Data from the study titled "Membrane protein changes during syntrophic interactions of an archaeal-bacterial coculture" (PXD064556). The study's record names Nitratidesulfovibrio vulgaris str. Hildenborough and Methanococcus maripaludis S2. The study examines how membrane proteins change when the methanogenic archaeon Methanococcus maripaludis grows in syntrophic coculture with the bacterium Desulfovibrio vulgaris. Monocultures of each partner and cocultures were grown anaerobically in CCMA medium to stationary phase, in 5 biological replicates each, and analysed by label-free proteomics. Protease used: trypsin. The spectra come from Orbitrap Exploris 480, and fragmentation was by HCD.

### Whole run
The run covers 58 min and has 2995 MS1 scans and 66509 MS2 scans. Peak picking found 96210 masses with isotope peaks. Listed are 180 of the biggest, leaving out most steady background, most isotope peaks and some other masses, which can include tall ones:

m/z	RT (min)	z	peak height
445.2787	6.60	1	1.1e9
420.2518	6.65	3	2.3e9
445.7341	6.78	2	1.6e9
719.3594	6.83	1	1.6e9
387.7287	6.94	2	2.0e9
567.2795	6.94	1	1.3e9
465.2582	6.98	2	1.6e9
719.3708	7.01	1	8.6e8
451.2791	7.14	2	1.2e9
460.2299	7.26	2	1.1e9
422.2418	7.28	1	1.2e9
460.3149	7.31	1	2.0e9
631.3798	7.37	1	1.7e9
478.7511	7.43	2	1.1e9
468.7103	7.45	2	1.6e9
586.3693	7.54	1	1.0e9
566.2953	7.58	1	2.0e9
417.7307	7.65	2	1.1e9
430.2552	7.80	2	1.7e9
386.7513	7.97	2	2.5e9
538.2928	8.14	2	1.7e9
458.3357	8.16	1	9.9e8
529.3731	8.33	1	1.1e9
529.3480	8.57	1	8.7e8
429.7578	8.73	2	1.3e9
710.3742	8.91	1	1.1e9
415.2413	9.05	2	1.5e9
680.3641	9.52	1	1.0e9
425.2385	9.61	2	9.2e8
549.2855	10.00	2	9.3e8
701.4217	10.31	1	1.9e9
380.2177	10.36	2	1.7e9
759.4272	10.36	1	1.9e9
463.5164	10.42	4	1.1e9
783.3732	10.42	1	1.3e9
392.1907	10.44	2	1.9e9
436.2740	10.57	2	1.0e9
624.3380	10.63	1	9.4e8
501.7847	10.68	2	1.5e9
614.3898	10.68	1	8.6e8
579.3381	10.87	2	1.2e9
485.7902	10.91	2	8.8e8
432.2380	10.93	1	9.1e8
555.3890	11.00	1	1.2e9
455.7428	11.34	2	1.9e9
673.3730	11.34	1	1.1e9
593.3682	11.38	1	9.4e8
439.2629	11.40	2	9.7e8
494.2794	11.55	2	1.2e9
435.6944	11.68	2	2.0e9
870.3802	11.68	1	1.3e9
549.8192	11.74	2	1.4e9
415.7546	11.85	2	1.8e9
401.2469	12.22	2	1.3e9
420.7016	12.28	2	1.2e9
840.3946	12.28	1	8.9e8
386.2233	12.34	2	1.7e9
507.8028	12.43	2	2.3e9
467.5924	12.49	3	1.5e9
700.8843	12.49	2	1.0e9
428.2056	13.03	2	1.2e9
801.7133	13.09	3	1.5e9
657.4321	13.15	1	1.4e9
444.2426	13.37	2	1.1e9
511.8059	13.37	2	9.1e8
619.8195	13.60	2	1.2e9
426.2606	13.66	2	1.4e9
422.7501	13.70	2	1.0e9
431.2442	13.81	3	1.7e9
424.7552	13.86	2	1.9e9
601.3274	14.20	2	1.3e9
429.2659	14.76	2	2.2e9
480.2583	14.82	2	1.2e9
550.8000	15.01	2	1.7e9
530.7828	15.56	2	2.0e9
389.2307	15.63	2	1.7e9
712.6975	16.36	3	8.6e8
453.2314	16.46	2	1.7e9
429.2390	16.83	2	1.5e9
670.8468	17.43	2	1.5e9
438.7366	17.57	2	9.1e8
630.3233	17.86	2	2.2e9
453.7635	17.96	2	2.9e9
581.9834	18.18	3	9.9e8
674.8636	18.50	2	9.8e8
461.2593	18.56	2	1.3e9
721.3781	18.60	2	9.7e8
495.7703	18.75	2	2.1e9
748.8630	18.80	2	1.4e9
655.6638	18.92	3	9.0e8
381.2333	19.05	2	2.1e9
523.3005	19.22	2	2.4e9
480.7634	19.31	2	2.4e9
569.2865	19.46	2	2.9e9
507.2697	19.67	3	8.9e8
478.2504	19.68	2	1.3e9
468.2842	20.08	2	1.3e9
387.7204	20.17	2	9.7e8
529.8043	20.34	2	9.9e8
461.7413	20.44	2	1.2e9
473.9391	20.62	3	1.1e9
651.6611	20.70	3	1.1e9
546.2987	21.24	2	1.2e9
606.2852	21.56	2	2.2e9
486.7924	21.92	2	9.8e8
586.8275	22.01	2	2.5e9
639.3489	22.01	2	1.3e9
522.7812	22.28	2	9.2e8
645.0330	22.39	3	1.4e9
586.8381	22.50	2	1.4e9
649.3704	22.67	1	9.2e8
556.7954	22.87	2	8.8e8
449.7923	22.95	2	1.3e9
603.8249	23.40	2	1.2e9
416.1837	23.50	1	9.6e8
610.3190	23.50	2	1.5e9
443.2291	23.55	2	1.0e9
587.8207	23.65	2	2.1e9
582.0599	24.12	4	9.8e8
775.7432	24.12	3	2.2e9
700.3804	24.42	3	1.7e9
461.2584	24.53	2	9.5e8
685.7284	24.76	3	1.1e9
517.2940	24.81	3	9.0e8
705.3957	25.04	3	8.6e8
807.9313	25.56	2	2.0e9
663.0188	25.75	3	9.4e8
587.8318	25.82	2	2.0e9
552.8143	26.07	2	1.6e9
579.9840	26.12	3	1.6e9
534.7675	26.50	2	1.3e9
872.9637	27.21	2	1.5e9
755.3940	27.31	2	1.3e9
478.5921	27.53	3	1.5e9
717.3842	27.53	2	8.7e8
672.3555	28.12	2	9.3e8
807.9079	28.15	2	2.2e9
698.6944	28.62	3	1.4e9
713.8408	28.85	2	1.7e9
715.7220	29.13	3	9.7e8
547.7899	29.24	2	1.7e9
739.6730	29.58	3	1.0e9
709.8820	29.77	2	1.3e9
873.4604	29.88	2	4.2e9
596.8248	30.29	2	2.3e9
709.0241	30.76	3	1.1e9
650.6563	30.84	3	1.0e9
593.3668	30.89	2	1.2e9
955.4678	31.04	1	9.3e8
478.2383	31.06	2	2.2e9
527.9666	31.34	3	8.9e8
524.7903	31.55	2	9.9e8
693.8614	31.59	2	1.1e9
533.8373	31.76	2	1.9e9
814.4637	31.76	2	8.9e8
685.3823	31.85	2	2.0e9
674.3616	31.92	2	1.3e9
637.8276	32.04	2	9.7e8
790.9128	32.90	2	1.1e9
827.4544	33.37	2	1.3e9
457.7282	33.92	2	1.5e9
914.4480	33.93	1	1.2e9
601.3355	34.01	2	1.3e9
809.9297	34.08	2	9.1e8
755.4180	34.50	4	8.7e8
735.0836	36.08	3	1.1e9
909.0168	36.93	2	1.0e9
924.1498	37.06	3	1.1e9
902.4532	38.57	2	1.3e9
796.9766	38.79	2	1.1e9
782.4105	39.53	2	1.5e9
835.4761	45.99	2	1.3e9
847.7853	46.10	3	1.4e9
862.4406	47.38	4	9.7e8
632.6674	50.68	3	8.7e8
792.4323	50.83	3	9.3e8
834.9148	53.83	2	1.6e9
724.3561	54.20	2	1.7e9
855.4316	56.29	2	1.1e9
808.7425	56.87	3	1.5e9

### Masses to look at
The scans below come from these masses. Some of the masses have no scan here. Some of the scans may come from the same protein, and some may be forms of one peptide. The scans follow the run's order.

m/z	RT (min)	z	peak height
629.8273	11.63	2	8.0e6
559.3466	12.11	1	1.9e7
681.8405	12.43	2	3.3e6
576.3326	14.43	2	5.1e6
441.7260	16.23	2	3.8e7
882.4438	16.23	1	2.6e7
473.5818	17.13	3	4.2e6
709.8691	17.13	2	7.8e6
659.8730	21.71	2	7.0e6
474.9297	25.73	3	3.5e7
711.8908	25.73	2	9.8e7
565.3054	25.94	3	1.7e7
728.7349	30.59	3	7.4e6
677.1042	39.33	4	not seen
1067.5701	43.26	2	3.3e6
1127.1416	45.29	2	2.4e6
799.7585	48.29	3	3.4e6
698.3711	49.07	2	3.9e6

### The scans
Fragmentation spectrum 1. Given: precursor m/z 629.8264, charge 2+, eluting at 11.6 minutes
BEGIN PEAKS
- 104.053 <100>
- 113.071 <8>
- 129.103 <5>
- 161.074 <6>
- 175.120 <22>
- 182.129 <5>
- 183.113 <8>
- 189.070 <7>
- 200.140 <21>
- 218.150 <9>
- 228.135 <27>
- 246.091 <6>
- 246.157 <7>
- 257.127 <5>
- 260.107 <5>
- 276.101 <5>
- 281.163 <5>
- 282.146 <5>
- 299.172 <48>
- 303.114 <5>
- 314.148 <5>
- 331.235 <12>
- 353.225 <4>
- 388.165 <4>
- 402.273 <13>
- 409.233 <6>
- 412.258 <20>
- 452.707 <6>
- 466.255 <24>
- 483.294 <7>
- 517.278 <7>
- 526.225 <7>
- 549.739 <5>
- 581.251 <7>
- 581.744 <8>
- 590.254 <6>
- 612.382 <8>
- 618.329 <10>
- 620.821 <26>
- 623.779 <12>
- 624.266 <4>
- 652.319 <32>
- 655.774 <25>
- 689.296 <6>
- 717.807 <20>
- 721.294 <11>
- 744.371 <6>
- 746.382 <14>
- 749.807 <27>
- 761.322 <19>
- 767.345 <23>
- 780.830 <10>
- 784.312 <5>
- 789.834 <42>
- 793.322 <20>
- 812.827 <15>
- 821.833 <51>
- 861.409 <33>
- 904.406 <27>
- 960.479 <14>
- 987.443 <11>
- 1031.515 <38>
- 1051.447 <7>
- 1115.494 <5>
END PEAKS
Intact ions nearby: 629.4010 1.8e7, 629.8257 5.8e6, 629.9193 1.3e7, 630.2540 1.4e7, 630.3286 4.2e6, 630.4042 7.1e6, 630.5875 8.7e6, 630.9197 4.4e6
Fragment ions:
y(1)	175.120
y(2)	246.157
y(5)	517.278
y(6)	618.329
y(7)	746.382
y(8)	861.409
y(9)	960.479
y(10)	1031.515
b(2)	228.135
b(3)	299.172
b(3)-H2O	281.163
b(3)-NH3	282.146
a(2)	200.140
precursor-H2O(2+)	620.821
Interpretation: QVAVDQTAAEAR, probability 0.99
Protein: histidine kinase (DVU_0721, Q72E58, Nitratidesulfovibrio vulgaris)
Further peaks fit a co-eluting peptide: GGMGSGMMQM(ox)HDGEGPHR/3 at m/z 629.92, with b(3) 246.091, b(4) 303.114, y(3) 409.233, y(4) 466.255, y(6) 652.319, y(7) 767.345, y(8) 904.406, y(9) 1051.447

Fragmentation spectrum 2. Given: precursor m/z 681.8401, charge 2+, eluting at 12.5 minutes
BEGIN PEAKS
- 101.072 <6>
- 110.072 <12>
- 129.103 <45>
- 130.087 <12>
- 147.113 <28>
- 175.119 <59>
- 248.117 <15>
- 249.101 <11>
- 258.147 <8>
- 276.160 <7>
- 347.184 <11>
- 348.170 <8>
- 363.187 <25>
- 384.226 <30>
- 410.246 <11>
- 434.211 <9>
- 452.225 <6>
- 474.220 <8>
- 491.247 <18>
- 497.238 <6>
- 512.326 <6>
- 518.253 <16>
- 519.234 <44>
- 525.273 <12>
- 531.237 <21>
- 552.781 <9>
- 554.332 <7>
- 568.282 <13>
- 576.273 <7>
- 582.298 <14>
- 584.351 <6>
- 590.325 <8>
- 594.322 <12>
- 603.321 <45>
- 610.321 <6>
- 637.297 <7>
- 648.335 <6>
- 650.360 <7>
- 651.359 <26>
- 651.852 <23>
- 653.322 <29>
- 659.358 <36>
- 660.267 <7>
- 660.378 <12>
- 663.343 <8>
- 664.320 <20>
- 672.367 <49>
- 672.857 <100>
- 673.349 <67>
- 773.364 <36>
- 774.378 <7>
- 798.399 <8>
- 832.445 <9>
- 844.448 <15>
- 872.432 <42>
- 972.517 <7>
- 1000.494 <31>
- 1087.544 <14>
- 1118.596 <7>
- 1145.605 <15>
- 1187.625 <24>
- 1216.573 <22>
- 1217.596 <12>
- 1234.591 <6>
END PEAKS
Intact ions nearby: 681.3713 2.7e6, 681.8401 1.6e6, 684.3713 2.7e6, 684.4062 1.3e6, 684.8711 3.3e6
Fragment ions:
y(1)	147.113
y(2)	276.160
y(3)	363.187
y(4)	491.247
y(5)	590.325
y(7)	832.445
b(4)	531.237
b(6)	773.364
b(7)	872.432
b(8)	1000.494
b(10)	1216.573
y(1)-H2O	129.103
y(1)-NH3	130.087
y(2)-H2O	258.147
y(4)-NH3	474.220
immonium Q	101.072
Interpretation: RMQDELVQSEK, probability 0.99
Protein: histidine kinase (DVU_0721, Q72E58, Nitratidesulfovibrio vulgaris)

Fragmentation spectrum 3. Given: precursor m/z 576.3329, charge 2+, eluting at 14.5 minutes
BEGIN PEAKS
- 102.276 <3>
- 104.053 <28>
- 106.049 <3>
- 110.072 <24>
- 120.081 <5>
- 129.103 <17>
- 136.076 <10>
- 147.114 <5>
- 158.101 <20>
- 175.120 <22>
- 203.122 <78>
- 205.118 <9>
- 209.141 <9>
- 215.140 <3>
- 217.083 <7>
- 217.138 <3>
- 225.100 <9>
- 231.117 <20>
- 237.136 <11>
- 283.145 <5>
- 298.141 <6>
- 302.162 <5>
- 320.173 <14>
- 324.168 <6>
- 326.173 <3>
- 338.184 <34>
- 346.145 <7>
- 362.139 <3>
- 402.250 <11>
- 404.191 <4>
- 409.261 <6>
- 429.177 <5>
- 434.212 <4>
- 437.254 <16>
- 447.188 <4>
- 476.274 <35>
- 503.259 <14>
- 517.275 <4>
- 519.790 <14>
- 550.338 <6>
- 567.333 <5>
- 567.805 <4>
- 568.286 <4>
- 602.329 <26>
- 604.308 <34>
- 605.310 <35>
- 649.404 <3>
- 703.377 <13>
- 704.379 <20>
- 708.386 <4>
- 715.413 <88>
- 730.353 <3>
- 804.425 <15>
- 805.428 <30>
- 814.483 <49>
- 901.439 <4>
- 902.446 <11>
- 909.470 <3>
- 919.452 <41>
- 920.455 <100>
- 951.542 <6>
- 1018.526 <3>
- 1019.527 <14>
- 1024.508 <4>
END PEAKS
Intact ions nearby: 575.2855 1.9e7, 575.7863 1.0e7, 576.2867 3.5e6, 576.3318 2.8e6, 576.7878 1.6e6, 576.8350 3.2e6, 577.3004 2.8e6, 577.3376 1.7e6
Fragment ions:
y(1)	175.120
y(3)	404.191
y(4)	503.259
y(5)	602.329
y(6)	715.413
y(7)	814.483
y(8)	951.542
y(8)(2+)	476.274
y(9)(2+)	519.790
b(3)	338.184
b(4)	437.254
b(5)	550.338
b(6)	649.404
b(3)-H2O	320.173
a(4)	409.261
precursor-H2O(2+)	567.333
SHV internal	324.168
immonium H	110.072
Interpretation: LSHVLVVNDR, probability 0.99
Protein: histidine kinase (DVU_0721, Q72E58, Nitratidesulfovibrio vulgaris)
Further peaks fit a co-eluting peptide: MVDTVSDQVR/2 at m/z 575.29, with b(2) 231.117, b(3) 346.145, y(3) 402.250, y(4) 517.275, y(5) 604.308, y(6) 703.377, y(7) 804.425, y(8) 919.452, y(9) 1018.526

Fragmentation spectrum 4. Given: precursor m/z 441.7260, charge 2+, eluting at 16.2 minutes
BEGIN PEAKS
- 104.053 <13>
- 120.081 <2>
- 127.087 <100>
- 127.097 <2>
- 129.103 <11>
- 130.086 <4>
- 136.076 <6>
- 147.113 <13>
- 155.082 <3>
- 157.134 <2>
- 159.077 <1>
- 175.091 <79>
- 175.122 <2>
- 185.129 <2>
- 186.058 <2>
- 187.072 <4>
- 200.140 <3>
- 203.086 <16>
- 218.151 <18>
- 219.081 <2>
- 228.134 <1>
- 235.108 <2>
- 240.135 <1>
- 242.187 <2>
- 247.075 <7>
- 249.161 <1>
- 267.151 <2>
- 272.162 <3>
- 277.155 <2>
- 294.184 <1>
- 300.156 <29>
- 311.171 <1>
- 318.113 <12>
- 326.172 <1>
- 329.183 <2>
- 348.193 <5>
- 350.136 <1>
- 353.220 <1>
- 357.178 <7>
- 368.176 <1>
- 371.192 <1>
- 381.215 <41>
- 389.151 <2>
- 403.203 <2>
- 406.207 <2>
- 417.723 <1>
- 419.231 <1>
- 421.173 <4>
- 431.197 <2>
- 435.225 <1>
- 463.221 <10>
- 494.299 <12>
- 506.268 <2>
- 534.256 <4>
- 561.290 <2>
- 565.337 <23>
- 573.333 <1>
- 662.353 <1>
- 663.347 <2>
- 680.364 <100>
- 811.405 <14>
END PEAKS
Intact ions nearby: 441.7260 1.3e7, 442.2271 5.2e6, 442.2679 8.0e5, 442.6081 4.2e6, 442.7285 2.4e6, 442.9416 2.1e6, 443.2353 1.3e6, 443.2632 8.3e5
Fragment ions:
y(1)	147.113
y(2)	218.151
y(3)	381.215
y(4)	494.299
y(5)	565.337
y(6)	680.364
y(7)	811.405
y(7)(2+)	406.207
b(2)	203.086
b(3)	318.113
b(4)	389.151
y(1)-H2O	129.103
y(1)-NH3	130.086
y(2)-H2O	200.140
y(6)-H2O	662.353
a(2)	175.091
AI-CO internal	157.134
DA-CO internal	159.077
AI internal	185.129
DA internal	187.072
MD-CO internal	219.081
YA internal	235.108
MD internal	247.075
IY-CO internal	249.161
IY internal	277.155
DAI internal	300.156
AIY internal	348.193
AIYA internal	419.231
MDAI internal	431.197
DAIY internal	463.221
immonium M	104.053
immonium Y	136.076
Interpretation: AMDAIYAK, probability 0.99
Protein: Trigger factor (tig, Q72CE9, Nitratidesulfovibrio vulgaris)

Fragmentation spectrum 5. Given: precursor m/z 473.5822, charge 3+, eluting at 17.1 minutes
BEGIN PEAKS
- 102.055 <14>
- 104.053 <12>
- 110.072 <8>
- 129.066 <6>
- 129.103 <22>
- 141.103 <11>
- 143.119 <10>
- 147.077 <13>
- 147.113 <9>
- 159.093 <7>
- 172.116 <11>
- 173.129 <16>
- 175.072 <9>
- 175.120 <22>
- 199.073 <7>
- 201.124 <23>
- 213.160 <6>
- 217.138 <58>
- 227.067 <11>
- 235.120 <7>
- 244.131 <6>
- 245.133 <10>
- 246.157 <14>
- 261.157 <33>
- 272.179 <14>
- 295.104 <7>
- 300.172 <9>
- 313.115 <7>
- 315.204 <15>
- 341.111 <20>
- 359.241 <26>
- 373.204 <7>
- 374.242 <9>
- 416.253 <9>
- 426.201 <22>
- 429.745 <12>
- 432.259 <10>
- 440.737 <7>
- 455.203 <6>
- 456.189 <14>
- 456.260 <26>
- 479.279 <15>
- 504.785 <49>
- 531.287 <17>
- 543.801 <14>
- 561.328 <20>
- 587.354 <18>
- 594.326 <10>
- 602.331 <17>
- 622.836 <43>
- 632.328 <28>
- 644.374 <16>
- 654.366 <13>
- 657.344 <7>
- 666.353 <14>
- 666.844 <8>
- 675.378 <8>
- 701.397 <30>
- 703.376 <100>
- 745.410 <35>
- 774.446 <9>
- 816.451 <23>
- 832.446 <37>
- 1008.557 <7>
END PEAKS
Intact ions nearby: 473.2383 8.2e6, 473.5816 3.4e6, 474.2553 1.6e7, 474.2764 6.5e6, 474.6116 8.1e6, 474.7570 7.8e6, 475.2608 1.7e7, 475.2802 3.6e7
Fragment ions:
y(1)	175.120
y(6)(2+)	373.204
y(7)(2+)	429.745
y(8)(2+)	479.279
y(9)(2+)	543.801
y(10)(2+)	594.326
y(11)(2+)	622.836
y(12)(2+)	666.353
b(2)	175.072
a(2)	147.077
immonium E	102.055
Interpretation: SSGTEVIADEVRR, probability 0.99
Protein: histidine kinase (DVU_0721, Q72E58, Nitratidesulfovibrio vulgaris)
Further peaks fit a co-eluting peptide: LSLTDTPAK/2 at m/z 473.27, with y(1) 147.113, b(2) 201.124, y(3) 315.204, y(4) 416.253, y(6) 632.328, y(7) 745.410, y(8) 832.446

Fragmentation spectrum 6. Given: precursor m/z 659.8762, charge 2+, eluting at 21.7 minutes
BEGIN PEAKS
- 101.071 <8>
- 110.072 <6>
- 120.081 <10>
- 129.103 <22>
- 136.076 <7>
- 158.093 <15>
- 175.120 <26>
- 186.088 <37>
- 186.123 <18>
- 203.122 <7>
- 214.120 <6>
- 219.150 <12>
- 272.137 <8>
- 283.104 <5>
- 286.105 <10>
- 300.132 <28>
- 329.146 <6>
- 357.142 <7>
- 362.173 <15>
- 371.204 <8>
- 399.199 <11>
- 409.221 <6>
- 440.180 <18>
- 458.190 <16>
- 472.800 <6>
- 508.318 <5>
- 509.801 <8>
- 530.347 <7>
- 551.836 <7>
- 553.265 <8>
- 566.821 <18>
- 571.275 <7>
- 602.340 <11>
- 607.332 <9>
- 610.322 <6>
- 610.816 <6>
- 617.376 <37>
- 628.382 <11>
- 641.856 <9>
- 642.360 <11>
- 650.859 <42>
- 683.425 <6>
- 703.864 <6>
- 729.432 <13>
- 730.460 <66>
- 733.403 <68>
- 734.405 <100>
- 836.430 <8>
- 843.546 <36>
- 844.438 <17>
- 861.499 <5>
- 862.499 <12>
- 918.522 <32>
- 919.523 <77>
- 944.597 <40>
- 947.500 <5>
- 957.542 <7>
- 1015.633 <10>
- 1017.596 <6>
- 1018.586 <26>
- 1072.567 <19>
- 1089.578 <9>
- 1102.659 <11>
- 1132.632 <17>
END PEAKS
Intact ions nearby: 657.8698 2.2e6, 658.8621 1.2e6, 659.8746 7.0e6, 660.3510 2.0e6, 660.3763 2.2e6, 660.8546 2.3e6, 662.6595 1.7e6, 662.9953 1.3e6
Fragment ions:
y(1)	175.120
y(4)	530.347
y(5)	617.376
y(6)	730.460
y(7)	843.546
y(8)	944.597
y(8)(2+)	472.800
y(9)	1015.633
y(9)(2+)	508.318
y(10)	1102.659
y(10)(2+)	551.836
y(1)-NH3	158.093
b(3)-H2O	286.105
b(4)-H2O	357.142
b(5)-H2O	458.190
b(6)-H2O	571.275
Interpretation: ESSATILSNLKR, probability 0.99
Protein: histidine kinase (DVU_0721, Q72E58, Nitratidesulfovibrio vulgaris)

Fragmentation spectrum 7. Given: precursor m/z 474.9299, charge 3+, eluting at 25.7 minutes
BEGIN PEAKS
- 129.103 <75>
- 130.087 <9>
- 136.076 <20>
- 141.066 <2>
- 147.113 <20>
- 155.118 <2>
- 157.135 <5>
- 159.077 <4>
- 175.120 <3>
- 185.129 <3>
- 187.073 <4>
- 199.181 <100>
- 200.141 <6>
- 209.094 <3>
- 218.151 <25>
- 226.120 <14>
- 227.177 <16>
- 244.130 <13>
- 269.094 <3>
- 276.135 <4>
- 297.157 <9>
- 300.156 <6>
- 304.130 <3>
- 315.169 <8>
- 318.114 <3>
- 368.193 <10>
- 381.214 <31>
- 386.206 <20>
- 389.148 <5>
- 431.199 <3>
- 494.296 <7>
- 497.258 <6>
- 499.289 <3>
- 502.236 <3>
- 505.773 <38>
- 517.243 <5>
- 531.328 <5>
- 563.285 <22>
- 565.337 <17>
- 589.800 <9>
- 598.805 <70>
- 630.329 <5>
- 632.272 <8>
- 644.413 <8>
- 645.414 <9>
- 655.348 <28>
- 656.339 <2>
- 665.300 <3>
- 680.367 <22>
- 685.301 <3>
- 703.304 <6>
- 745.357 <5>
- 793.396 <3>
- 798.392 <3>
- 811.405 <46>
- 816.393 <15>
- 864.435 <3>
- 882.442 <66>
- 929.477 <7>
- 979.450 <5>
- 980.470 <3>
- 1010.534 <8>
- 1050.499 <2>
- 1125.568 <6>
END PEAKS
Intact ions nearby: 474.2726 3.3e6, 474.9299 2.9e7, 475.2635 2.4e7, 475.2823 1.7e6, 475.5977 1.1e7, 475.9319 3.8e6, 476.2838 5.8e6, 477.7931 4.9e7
Compared with scan 4, this peptide measures about 540.33 Da heavier. Recurring here: scan 4's y(1), y(2), y(3), y(4), y(5), y(6) and y(7). Shifted by that mass: that scan's b(4) to 929.477 (b(9) here).
Fragment ions:
y(1)	147.113
y(2)	218.151
y(3)	381.214
y(4)	494.296
y(5)	565.337
y(6)	680.367
y(7)	811.405
y(8)	882.442
y(9)	1010.534
y(9)(2+)	505.773
y(10)	1125.568
y(10)(2+)	563.285
y(11)(2+)	598.805
y(12)(2+)	655.348
b(2)	227.177
b(9)	929.477
y(1)-H2O	129.103
y(1)-NH3	130.087
y(2)-H2O	200.141
y(7)-H2O	793.396
y(8)-H2O	864.435
y(9)-NH3(2+)	497.258
y(11)-H2O(2+)	589.800
b(12)-NH3(2+)	630.329
a(2)	199.181
IA-CO internal	157.135
AD-CO internal	159.077
IA internal	185.129
AD internal	187.073
DK internal	244.130
IAD internal	300.156
ADK internal	315.169
AMD internal	318.114
ADKA internal	386.206
AMDA internal	389.148
MDAI internal	431.199
immonium Y	136.076
Interpretation: LIADKAMDAIYAK, probability 0.99
Protein: Trigger factor (tig, Q72CE9, Nitratidesulfovibrio vulgaris)

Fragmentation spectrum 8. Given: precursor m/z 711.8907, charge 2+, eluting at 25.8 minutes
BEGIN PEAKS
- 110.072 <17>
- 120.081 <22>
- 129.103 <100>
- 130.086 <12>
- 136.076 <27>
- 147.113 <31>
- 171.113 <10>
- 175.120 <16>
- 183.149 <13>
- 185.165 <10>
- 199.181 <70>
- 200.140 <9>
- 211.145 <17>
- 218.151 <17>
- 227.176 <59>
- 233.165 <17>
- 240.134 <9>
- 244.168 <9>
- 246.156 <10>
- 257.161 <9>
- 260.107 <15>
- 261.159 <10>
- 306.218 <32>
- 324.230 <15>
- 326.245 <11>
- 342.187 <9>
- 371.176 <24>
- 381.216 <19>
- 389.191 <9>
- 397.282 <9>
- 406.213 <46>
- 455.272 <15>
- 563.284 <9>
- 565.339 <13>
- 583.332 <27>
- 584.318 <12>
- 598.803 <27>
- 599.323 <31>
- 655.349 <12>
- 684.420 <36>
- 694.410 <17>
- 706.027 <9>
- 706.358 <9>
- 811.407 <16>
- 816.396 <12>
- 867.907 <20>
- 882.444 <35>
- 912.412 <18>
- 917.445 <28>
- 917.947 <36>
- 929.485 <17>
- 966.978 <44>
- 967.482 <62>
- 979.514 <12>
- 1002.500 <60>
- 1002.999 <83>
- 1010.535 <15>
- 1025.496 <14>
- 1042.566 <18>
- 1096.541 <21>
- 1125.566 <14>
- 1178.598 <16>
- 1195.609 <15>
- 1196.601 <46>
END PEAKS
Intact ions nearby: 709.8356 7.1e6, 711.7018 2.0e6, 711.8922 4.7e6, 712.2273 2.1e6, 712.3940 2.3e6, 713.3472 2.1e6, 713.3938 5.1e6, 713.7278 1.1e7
The same neutral mass as scan 7, in a different charge state and at about the same time. Recurring here: that scan's y(5), y(7), y(8), y(9), y(10), y(10)(2+), y(11)(2+) and y(12)(2+).
Fragment ions:
y(1)	147.113
y(2)	218.151
y(3)	381.216
y(5)	565.339
y(7)	811.407
y(8)	882.444
y(9)	1010.535
y(10)	1125.566
y(10)(2+)	563.284
y(11)	1196.601
y(11)(2+)	598.803
y(12)(2+)	655.349
b(2)	227.176
b(9)	929.485
b(10)	1042.566
y(1)-H2O	129.103
y(1)-NH3	130.086
y(2)-H2O	200.140
y(11)-H2O	1178.598
a(2)	199.181
immonium Y	136.076
Interpretation: LIADKAMDAIYAK, probability 0.99
Protein: Trigger factor (tig, Q72CE9, Nitratidesulfovibrio vulgaris)

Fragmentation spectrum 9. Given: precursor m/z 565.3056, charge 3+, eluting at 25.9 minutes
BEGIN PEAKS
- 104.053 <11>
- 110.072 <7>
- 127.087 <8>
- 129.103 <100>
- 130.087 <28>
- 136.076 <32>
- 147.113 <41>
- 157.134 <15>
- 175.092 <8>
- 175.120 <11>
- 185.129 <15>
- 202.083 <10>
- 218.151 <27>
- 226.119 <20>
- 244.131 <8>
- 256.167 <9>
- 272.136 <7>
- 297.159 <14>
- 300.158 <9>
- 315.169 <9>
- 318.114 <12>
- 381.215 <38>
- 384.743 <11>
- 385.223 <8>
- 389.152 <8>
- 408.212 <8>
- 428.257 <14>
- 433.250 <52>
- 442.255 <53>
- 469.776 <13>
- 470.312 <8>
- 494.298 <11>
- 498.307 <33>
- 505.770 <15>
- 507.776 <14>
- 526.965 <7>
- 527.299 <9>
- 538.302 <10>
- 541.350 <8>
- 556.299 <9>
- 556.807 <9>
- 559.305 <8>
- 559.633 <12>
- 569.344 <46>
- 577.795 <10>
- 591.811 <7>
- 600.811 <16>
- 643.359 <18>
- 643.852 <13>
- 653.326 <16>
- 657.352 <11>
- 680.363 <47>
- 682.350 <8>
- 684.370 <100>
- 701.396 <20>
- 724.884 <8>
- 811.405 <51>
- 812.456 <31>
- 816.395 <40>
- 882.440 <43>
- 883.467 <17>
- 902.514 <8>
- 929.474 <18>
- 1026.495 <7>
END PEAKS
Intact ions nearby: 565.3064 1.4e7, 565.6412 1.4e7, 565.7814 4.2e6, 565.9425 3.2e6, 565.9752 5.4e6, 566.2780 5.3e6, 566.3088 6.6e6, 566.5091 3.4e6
Relative to scan 7, the neutral mass is about 271.13 Da heavier. The peaks in common include scan 7's y(1), y(2), y(3), y(4), y(6), y(7), y(8) and y(9)(2+). Moved by the same mass: that scan's b(2) to 498.307 (b(4) here).
Fragment ions:
y(1)	147.113
y(2)	218.151
y(3)	381.215
y(4)	494.298
y(6)	680.363
y(7)	811.405
y(8)	882.440
y(9)(2+)	505.770
y(14)(3+)	526.965
b(2)	272.136
b(3)	385.223
b(4)	498.307
b(5)	569.344
b(6)	684.370
b(7)	812.456
b(8)(2+)	442.255
b(9)(2+)	507.776
b(11)(2+)	600.811
b(12)(2+)	657.352
y(1)-H2O	129.103
y(1)-NH3	130.087
b(8)-H2O(2+)	433.250
b(11)-H2O(2+)	591.811
a(4)	470.312
a(5)	541.350
precursor-H2O(3+)	559.305
precursor-NH3(3+)	559.633
IA-CO internal	157.134
IA internal	185.129
DK internal	244.131
IAD internal	300.158
ADK internal	315.169
AMD internal	318.114
AMDA internal	389.152
immonium M	104.053
immonium Y	136.076
y(14)(3+) M+1	527.299
Interpretation: DRLIADKAMDAIYAK, probability 0.99
Protein: Trigger factor (tig, Q72CE9, Nitratidesulfovibrio vulgaris)

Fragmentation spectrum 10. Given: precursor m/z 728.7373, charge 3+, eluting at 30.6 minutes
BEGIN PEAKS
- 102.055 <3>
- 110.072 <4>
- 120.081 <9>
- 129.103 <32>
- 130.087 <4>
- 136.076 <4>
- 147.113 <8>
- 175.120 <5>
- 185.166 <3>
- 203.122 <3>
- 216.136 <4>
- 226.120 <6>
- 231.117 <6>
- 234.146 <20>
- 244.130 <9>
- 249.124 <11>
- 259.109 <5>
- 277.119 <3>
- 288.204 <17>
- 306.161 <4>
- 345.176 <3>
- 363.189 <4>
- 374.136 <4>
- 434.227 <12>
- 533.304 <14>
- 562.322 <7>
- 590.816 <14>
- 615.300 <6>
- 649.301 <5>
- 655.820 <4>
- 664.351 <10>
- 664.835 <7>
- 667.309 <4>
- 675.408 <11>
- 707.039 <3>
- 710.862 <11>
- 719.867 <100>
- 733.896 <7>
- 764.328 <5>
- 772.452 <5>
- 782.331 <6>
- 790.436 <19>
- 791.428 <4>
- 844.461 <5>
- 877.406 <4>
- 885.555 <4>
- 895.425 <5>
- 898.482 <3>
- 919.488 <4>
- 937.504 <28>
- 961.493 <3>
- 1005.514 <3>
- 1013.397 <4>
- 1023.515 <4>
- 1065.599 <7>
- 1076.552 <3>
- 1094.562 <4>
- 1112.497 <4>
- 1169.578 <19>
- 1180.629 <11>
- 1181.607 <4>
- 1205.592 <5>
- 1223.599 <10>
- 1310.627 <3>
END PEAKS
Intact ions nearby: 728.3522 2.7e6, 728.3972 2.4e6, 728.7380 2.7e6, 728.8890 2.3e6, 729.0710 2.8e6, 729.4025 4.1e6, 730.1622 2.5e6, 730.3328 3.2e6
Fragment ions:
y(1)	175.120
y(2)	306.161
y(5)	615.300
y(14)(2+)	733.896
y(15)(2+)	790.436
immonium F	120.081
Interpretation: FGLATGGLPVGASVVNKPPDMR isolated at M+1, probability 0.55
Protein: histidine kinase (DVU_0721, Q72E58, Nitratidesulfovibrio vulgaris), if the peptide is right

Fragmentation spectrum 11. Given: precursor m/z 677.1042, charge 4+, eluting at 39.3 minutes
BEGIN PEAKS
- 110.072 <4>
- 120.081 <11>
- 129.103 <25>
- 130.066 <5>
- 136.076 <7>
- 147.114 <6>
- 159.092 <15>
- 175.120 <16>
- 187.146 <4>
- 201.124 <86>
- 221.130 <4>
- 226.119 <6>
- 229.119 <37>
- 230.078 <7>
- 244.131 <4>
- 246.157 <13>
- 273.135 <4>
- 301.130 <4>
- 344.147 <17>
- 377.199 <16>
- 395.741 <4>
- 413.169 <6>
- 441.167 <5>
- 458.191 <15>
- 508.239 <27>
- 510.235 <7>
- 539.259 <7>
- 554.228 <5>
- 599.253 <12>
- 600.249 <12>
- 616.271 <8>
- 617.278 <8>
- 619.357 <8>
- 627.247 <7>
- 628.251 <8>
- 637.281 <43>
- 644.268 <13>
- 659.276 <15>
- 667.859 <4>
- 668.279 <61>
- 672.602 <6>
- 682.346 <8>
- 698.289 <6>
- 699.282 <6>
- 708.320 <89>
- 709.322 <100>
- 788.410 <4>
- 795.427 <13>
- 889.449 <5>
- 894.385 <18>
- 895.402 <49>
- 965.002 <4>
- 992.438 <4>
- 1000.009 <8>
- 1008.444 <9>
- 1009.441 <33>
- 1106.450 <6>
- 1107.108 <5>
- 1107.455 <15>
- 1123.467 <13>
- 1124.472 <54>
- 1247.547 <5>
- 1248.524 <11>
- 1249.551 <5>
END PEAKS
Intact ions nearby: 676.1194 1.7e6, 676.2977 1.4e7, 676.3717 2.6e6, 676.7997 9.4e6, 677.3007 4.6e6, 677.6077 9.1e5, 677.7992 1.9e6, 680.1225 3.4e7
Fragment ions: none made
Interpretation: unidentified
Several fragments fit a peptide of similar m/z: DLDNWAEMMAR/2 at m/z 676.30, with y(1) 175.120, b(2) 229.119, y(2) 246.157, b(3) 344.147, y(3) 377.199, b(4) 458.191, y(4) 508.239, y(5) 637.281, b(5) 644.268, y(6) 708.320, y(8) 1008.444, y(9) 1123.467

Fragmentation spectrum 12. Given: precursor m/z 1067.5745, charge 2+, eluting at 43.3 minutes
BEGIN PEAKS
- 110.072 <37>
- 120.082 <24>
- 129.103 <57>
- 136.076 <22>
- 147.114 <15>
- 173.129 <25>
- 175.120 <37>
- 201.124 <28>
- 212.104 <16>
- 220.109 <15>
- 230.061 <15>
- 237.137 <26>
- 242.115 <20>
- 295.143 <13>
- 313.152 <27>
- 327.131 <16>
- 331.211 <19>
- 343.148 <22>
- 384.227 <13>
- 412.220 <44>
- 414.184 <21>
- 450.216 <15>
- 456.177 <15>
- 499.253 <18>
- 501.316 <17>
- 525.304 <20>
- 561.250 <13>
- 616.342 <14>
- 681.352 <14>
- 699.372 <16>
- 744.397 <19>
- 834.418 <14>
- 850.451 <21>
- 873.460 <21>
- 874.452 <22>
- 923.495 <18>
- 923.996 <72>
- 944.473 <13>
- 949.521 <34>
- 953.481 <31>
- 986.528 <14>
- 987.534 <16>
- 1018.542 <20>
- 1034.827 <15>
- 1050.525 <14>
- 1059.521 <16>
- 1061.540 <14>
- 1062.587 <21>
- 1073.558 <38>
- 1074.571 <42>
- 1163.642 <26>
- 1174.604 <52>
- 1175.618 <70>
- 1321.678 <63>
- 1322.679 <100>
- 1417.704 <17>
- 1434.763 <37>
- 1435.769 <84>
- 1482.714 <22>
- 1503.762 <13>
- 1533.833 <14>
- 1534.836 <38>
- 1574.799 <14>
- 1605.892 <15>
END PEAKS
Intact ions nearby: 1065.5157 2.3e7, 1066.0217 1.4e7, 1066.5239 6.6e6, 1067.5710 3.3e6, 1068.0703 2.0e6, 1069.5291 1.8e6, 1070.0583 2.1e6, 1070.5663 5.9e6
Fragment ions:
y(1)	175.120
y(3)	331.211
y(5)	501.316
y(6)	616.342
y(7)	744.397
y(8)	873.460
y(9)	986.528
y(10)	1073.558
y(11)	1174.604
y(12)	1321.678
y(13)	1434.763
y(14)	1533.833
y(18)(2+)	923.495
b(2)	201.124
b(8)	699.372
b(8)-H2O	681.352
a(2)	173.129
SPG internal	242.115
PGSA internal	313.152
PGSAV internal	412.220
PGSAVL internal	525.304
immonium F	120.082
y(18)(2+) M+1	923.996
y(9) M+1	987.534
y(10) M+1	1074.571
y(12) M+1	1322.679
y(13) M+1	1435.769
y(14) M+1	1534.836
Interpretation: SLSPGSAVLFTSLEQDAVGVR isolated at M+1, probability 0.99
Protein: histidine kinase (DVU_0721, Q72E58, Nitratidesulfovibrio vulgaris)

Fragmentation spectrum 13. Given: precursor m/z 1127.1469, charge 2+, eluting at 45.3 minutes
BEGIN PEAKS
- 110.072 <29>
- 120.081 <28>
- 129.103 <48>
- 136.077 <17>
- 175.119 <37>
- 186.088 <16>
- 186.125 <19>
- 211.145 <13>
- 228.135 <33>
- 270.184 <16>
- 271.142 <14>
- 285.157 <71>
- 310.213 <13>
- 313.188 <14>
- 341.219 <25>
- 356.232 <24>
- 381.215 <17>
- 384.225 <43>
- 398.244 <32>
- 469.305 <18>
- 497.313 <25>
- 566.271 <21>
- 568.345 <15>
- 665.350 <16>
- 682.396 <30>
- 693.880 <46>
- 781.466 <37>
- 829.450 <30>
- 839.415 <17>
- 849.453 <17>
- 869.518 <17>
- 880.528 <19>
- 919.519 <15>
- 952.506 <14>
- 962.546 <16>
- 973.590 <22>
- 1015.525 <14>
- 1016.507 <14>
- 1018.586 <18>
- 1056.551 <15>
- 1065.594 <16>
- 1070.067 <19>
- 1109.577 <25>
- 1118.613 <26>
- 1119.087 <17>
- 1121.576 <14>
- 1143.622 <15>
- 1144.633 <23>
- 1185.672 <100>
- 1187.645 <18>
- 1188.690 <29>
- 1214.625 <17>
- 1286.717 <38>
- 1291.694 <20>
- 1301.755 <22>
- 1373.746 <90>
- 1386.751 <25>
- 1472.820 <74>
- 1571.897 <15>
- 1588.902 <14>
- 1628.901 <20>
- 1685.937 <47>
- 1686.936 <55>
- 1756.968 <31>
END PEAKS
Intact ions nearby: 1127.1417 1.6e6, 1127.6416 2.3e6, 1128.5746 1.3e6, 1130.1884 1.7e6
Fragment ions:
y(1)	175.119
y(9)	973.590
y(11)	1185.672
y(12)	1286.717
y(13)	1373.746
y(14)	1472.820
y(15)	1571.897
y(16)	1628.901
y(17)	1685.937
y(18)	1756.968
b(2)	228.135
b(3)	285.157
b(4)	384.225
b(5)	497.313
b(6)	568.345
b(8)	682.396
b(9)	781.466
b(10)	880.528
a(4)	356.232
precursor-NH3(2+)	1118.613
QG internal	186.088
GVL internal	270.184
GGVV internal	313.188
GVLA internal	341.219
QGVL internal	398.244
y(17) M+1	1686.936
Interpretation: VQGVLAGGVVSTPDVAGTLLLMR, probability 0.99
Protein: histidine kinase (DVU_0721, Q72E58, Nitratidesulfovibrio vulgaris)

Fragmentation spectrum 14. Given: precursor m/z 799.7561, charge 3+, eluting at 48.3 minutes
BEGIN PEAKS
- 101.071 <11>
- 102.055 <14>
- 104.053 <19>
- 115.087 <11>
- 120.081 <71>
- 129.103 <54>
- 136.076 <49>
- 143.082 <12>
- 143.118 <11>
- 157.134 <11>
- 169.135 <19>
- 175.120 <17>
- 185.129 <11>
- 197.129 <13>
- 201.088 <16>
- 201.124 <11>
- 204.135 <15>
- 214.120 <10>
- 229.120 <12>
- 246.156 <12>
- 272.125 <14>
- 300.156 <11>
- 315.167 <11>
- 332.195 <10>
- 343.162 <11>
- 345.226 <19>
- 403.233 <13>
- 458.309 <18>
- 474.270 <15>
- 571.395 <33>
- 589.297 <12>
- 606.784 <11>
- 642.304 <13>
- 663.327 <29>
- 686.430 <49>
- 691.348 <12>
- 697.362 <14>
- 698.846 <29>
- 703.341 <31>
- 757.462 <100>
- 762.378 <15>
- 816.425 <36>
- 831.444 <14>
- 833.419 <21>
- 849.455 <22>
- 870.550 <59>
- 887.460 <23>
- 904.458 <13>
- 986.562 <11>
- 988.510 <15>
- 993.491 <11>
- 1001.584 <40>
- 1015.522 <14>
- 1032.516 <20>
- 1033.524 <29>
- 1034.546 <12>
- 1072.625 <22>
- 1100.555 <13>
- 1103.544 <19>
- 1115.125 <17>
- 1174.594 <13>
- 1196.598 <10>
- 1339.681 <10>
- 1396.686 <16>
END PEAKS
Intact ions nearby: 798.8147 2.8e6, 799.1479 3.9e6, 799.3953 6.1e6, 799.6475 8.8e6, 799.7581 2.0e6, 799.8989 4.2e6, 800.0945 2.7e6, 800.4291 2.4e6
Fragment ions:
y(1)	175.120
y(2)	246.156
y(3)	345.226
y(4)	458.309
y(5)	571.395
y(6)	686.430
y(7)	757.462
y(8)	870.550
y(9)	1001.584
y(10)	1072.625
b(2)	229.120
b(8)	849.455
b(10)	1033.524
b(11)	1196.598
b(12)(2+)	663.327
b(13)	1396.686
b(13)(2+)	698.846
y(15)-H2O(2+)	816.425
b(8)-H2O	831.444
b(10)-H2O	1015.522
a(2)	201.124
LA-CO internal	157.134
LA internal	185.129
EA internal	201.088
TTP internal	300.156
immonium E	102.055
immonium M	104.053
immonium Y	136.076
Interpretation: IDLPHATTPSYEAMLADLLVAR, probability 0.99
Protein: histidine kinase (DVU_0721, Q72E58, Nitratidesulfovibrio vulgaris)
Further peaks fit a co-eluting peptide: AKSDAAFAAAQVAEAAAAEAGFADTALNDAAQGK/4 at m/z 799.15, with y(2) 204.135, y(3) 332.195, y(4) 403.233, y(5) 474.270, y(6) 589.297, b(7) 691.348, y(7) 703.341, b(8) 762.378, b(9) 833.419, y(9) 887.460, b(10) 904.458, y(10) 988.510, b(11) 1032.516, y(11) 1103.544

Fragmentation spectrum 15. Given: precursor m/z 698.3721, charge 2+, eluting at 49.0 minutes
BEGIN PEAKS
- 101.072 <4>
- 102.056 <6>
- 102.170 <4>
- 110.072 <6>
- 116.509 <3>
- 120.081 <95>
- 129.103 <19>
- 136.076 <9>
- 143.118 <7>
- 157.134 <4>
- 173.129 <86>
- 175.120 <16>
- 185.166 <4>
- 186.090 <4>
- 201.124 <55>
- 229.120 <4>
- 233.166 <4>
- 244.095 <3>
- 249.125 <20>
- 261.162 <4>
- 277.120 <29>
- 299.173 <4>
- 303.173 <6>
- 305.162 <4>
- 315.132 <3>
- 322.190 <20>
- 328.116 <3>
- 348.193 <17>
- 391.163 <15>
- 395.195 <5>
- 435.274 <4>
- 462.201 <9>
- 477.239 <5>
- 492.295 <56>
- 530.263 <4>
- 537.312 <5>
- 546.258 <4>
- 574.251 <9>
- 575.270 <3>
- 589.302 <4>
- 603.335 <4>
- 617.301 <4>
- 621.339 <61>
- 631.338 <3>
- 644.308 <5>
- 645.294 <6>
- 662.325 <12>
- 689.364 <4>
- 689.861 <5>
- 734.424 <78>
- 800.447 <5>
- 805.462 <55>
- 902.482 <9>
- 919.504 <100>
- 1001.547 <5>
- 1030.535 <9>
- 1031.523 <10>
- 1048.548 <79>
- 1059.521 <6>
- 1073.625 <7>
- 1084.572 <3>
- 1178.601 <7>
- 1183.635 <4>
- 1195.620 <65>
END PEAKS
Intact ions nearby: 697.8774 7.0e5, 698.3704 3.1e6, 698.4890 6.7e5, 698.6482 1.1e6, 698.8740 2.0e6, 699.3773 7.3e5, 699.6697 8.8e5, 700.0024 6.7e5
Fragment ions:
y(1)	175.120
y(2)	322.190
y(3)	435.274
y(4)	492.295
y(5)	621.339
y(6)	734.424
y(7)	805.462
y(8)	919.504
y(9)	1048.548
y(10)	1195.620
b(2)	201.124
b(3)	348.193
b(4)	477.239
y(2)-NH3	305.162
y(8)-NH3	902.482
y(9)-H2O	1030.535
y(9)-NH3	1031.523
y(10)-NH3	1178.601
y(10)-H2O(2+)	589.302
b(5)-NH3	574.251
b(6)-H2O	644.308
b(6)-NH3	645.294
a(2)	173.129
precursor-H2O(2+)	689.364
precursor-NH3(2+)	689.861
NA internal	186.090
LF-CO internal	233.166
EN internal	244.095
FE-CO internal	249.125
LF internal	261.162
FE internal	277.120
NAL internal	299.173
ENA internal	315.132
FEN internal	391.163
FENA internal	462.201
immonium E	102.056
immonium F	120.081
Interpretation: SLFENALEGIFR, probability 0.99
Protein: histidine kinase (DVU_0721, Q72E58, Nitratidesulfovibrio vulgaris)

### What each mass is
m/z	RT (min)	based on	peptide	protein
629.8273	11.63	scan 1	QVAVDQTAAEAR	histidine kinase (Q72E58)
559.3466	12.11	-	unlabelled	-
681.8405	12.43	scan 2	RMQDELVQSEK	histidine kinase (Q72E58)
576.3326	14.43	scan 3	LSHVLVVNDR	histidine kinase (Q72E58)
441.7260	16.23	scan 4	AMDAIYAK	tig
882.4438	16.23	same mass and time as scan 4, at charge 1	AMDAIYAK	tig
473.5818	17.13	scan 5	SSGTEVIADEVRR	histidine kinase (Q72E58)
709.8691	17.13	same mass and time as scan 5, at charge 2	SSGTEVIADEVRR	histidine kinase (Q72E58)
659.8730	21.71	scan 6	ESSATILSNLKR	histidine kinase (Q72E58)
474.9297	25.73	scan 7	LIADKAMDAIYAK	tig
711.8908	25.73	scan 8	LIADKAMDAIYAK	tig
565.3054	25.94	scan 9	DRLIADKAMDAIYAK	tig
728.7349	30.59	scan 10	FGLATGGLPVGASVVNKPPDMR isolated at M+1 (uncertain)	histidine kinase (Q72E58), if the peptide is right
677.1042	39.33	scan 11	unlabelled	-
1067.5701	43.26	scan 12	SLSPGSAVLFTSLEQDAVGVR isolated at M+1	histidine kinase (Q72E58)
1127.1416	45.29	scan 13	VQGVLAGGVVSTPDVAGTLLLMR	histidine kinase (Q72E58)
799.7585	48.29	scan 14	IDLPHATTPSYEAMLADLLVAR	histidine kinase (Q72E58)
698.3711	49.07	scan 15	SLFENALEGIFR	histidine kinase (Q72E58)

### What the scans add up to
- Scans 1, 2, 3, 5, 6, 12, 13, 14 and 15: 9 peptides of histidine kinase (DVU_0721, Q72E58, Nitratidesulfovibrio vulgaris). These scans cover residues 80-101, 146-168, 174-196, 224-244, 391-402, 676-686, 745-756 and 766-777 of its 936 residues. Scan 10 may belong here too.
- Scans 4, 7, 8 and 9: 3 peptides of Trigger factor (tig, Q72CE9, Nitratidesulfovibrio vulgaris). These scans cover residues 407-421 of its 433 residues.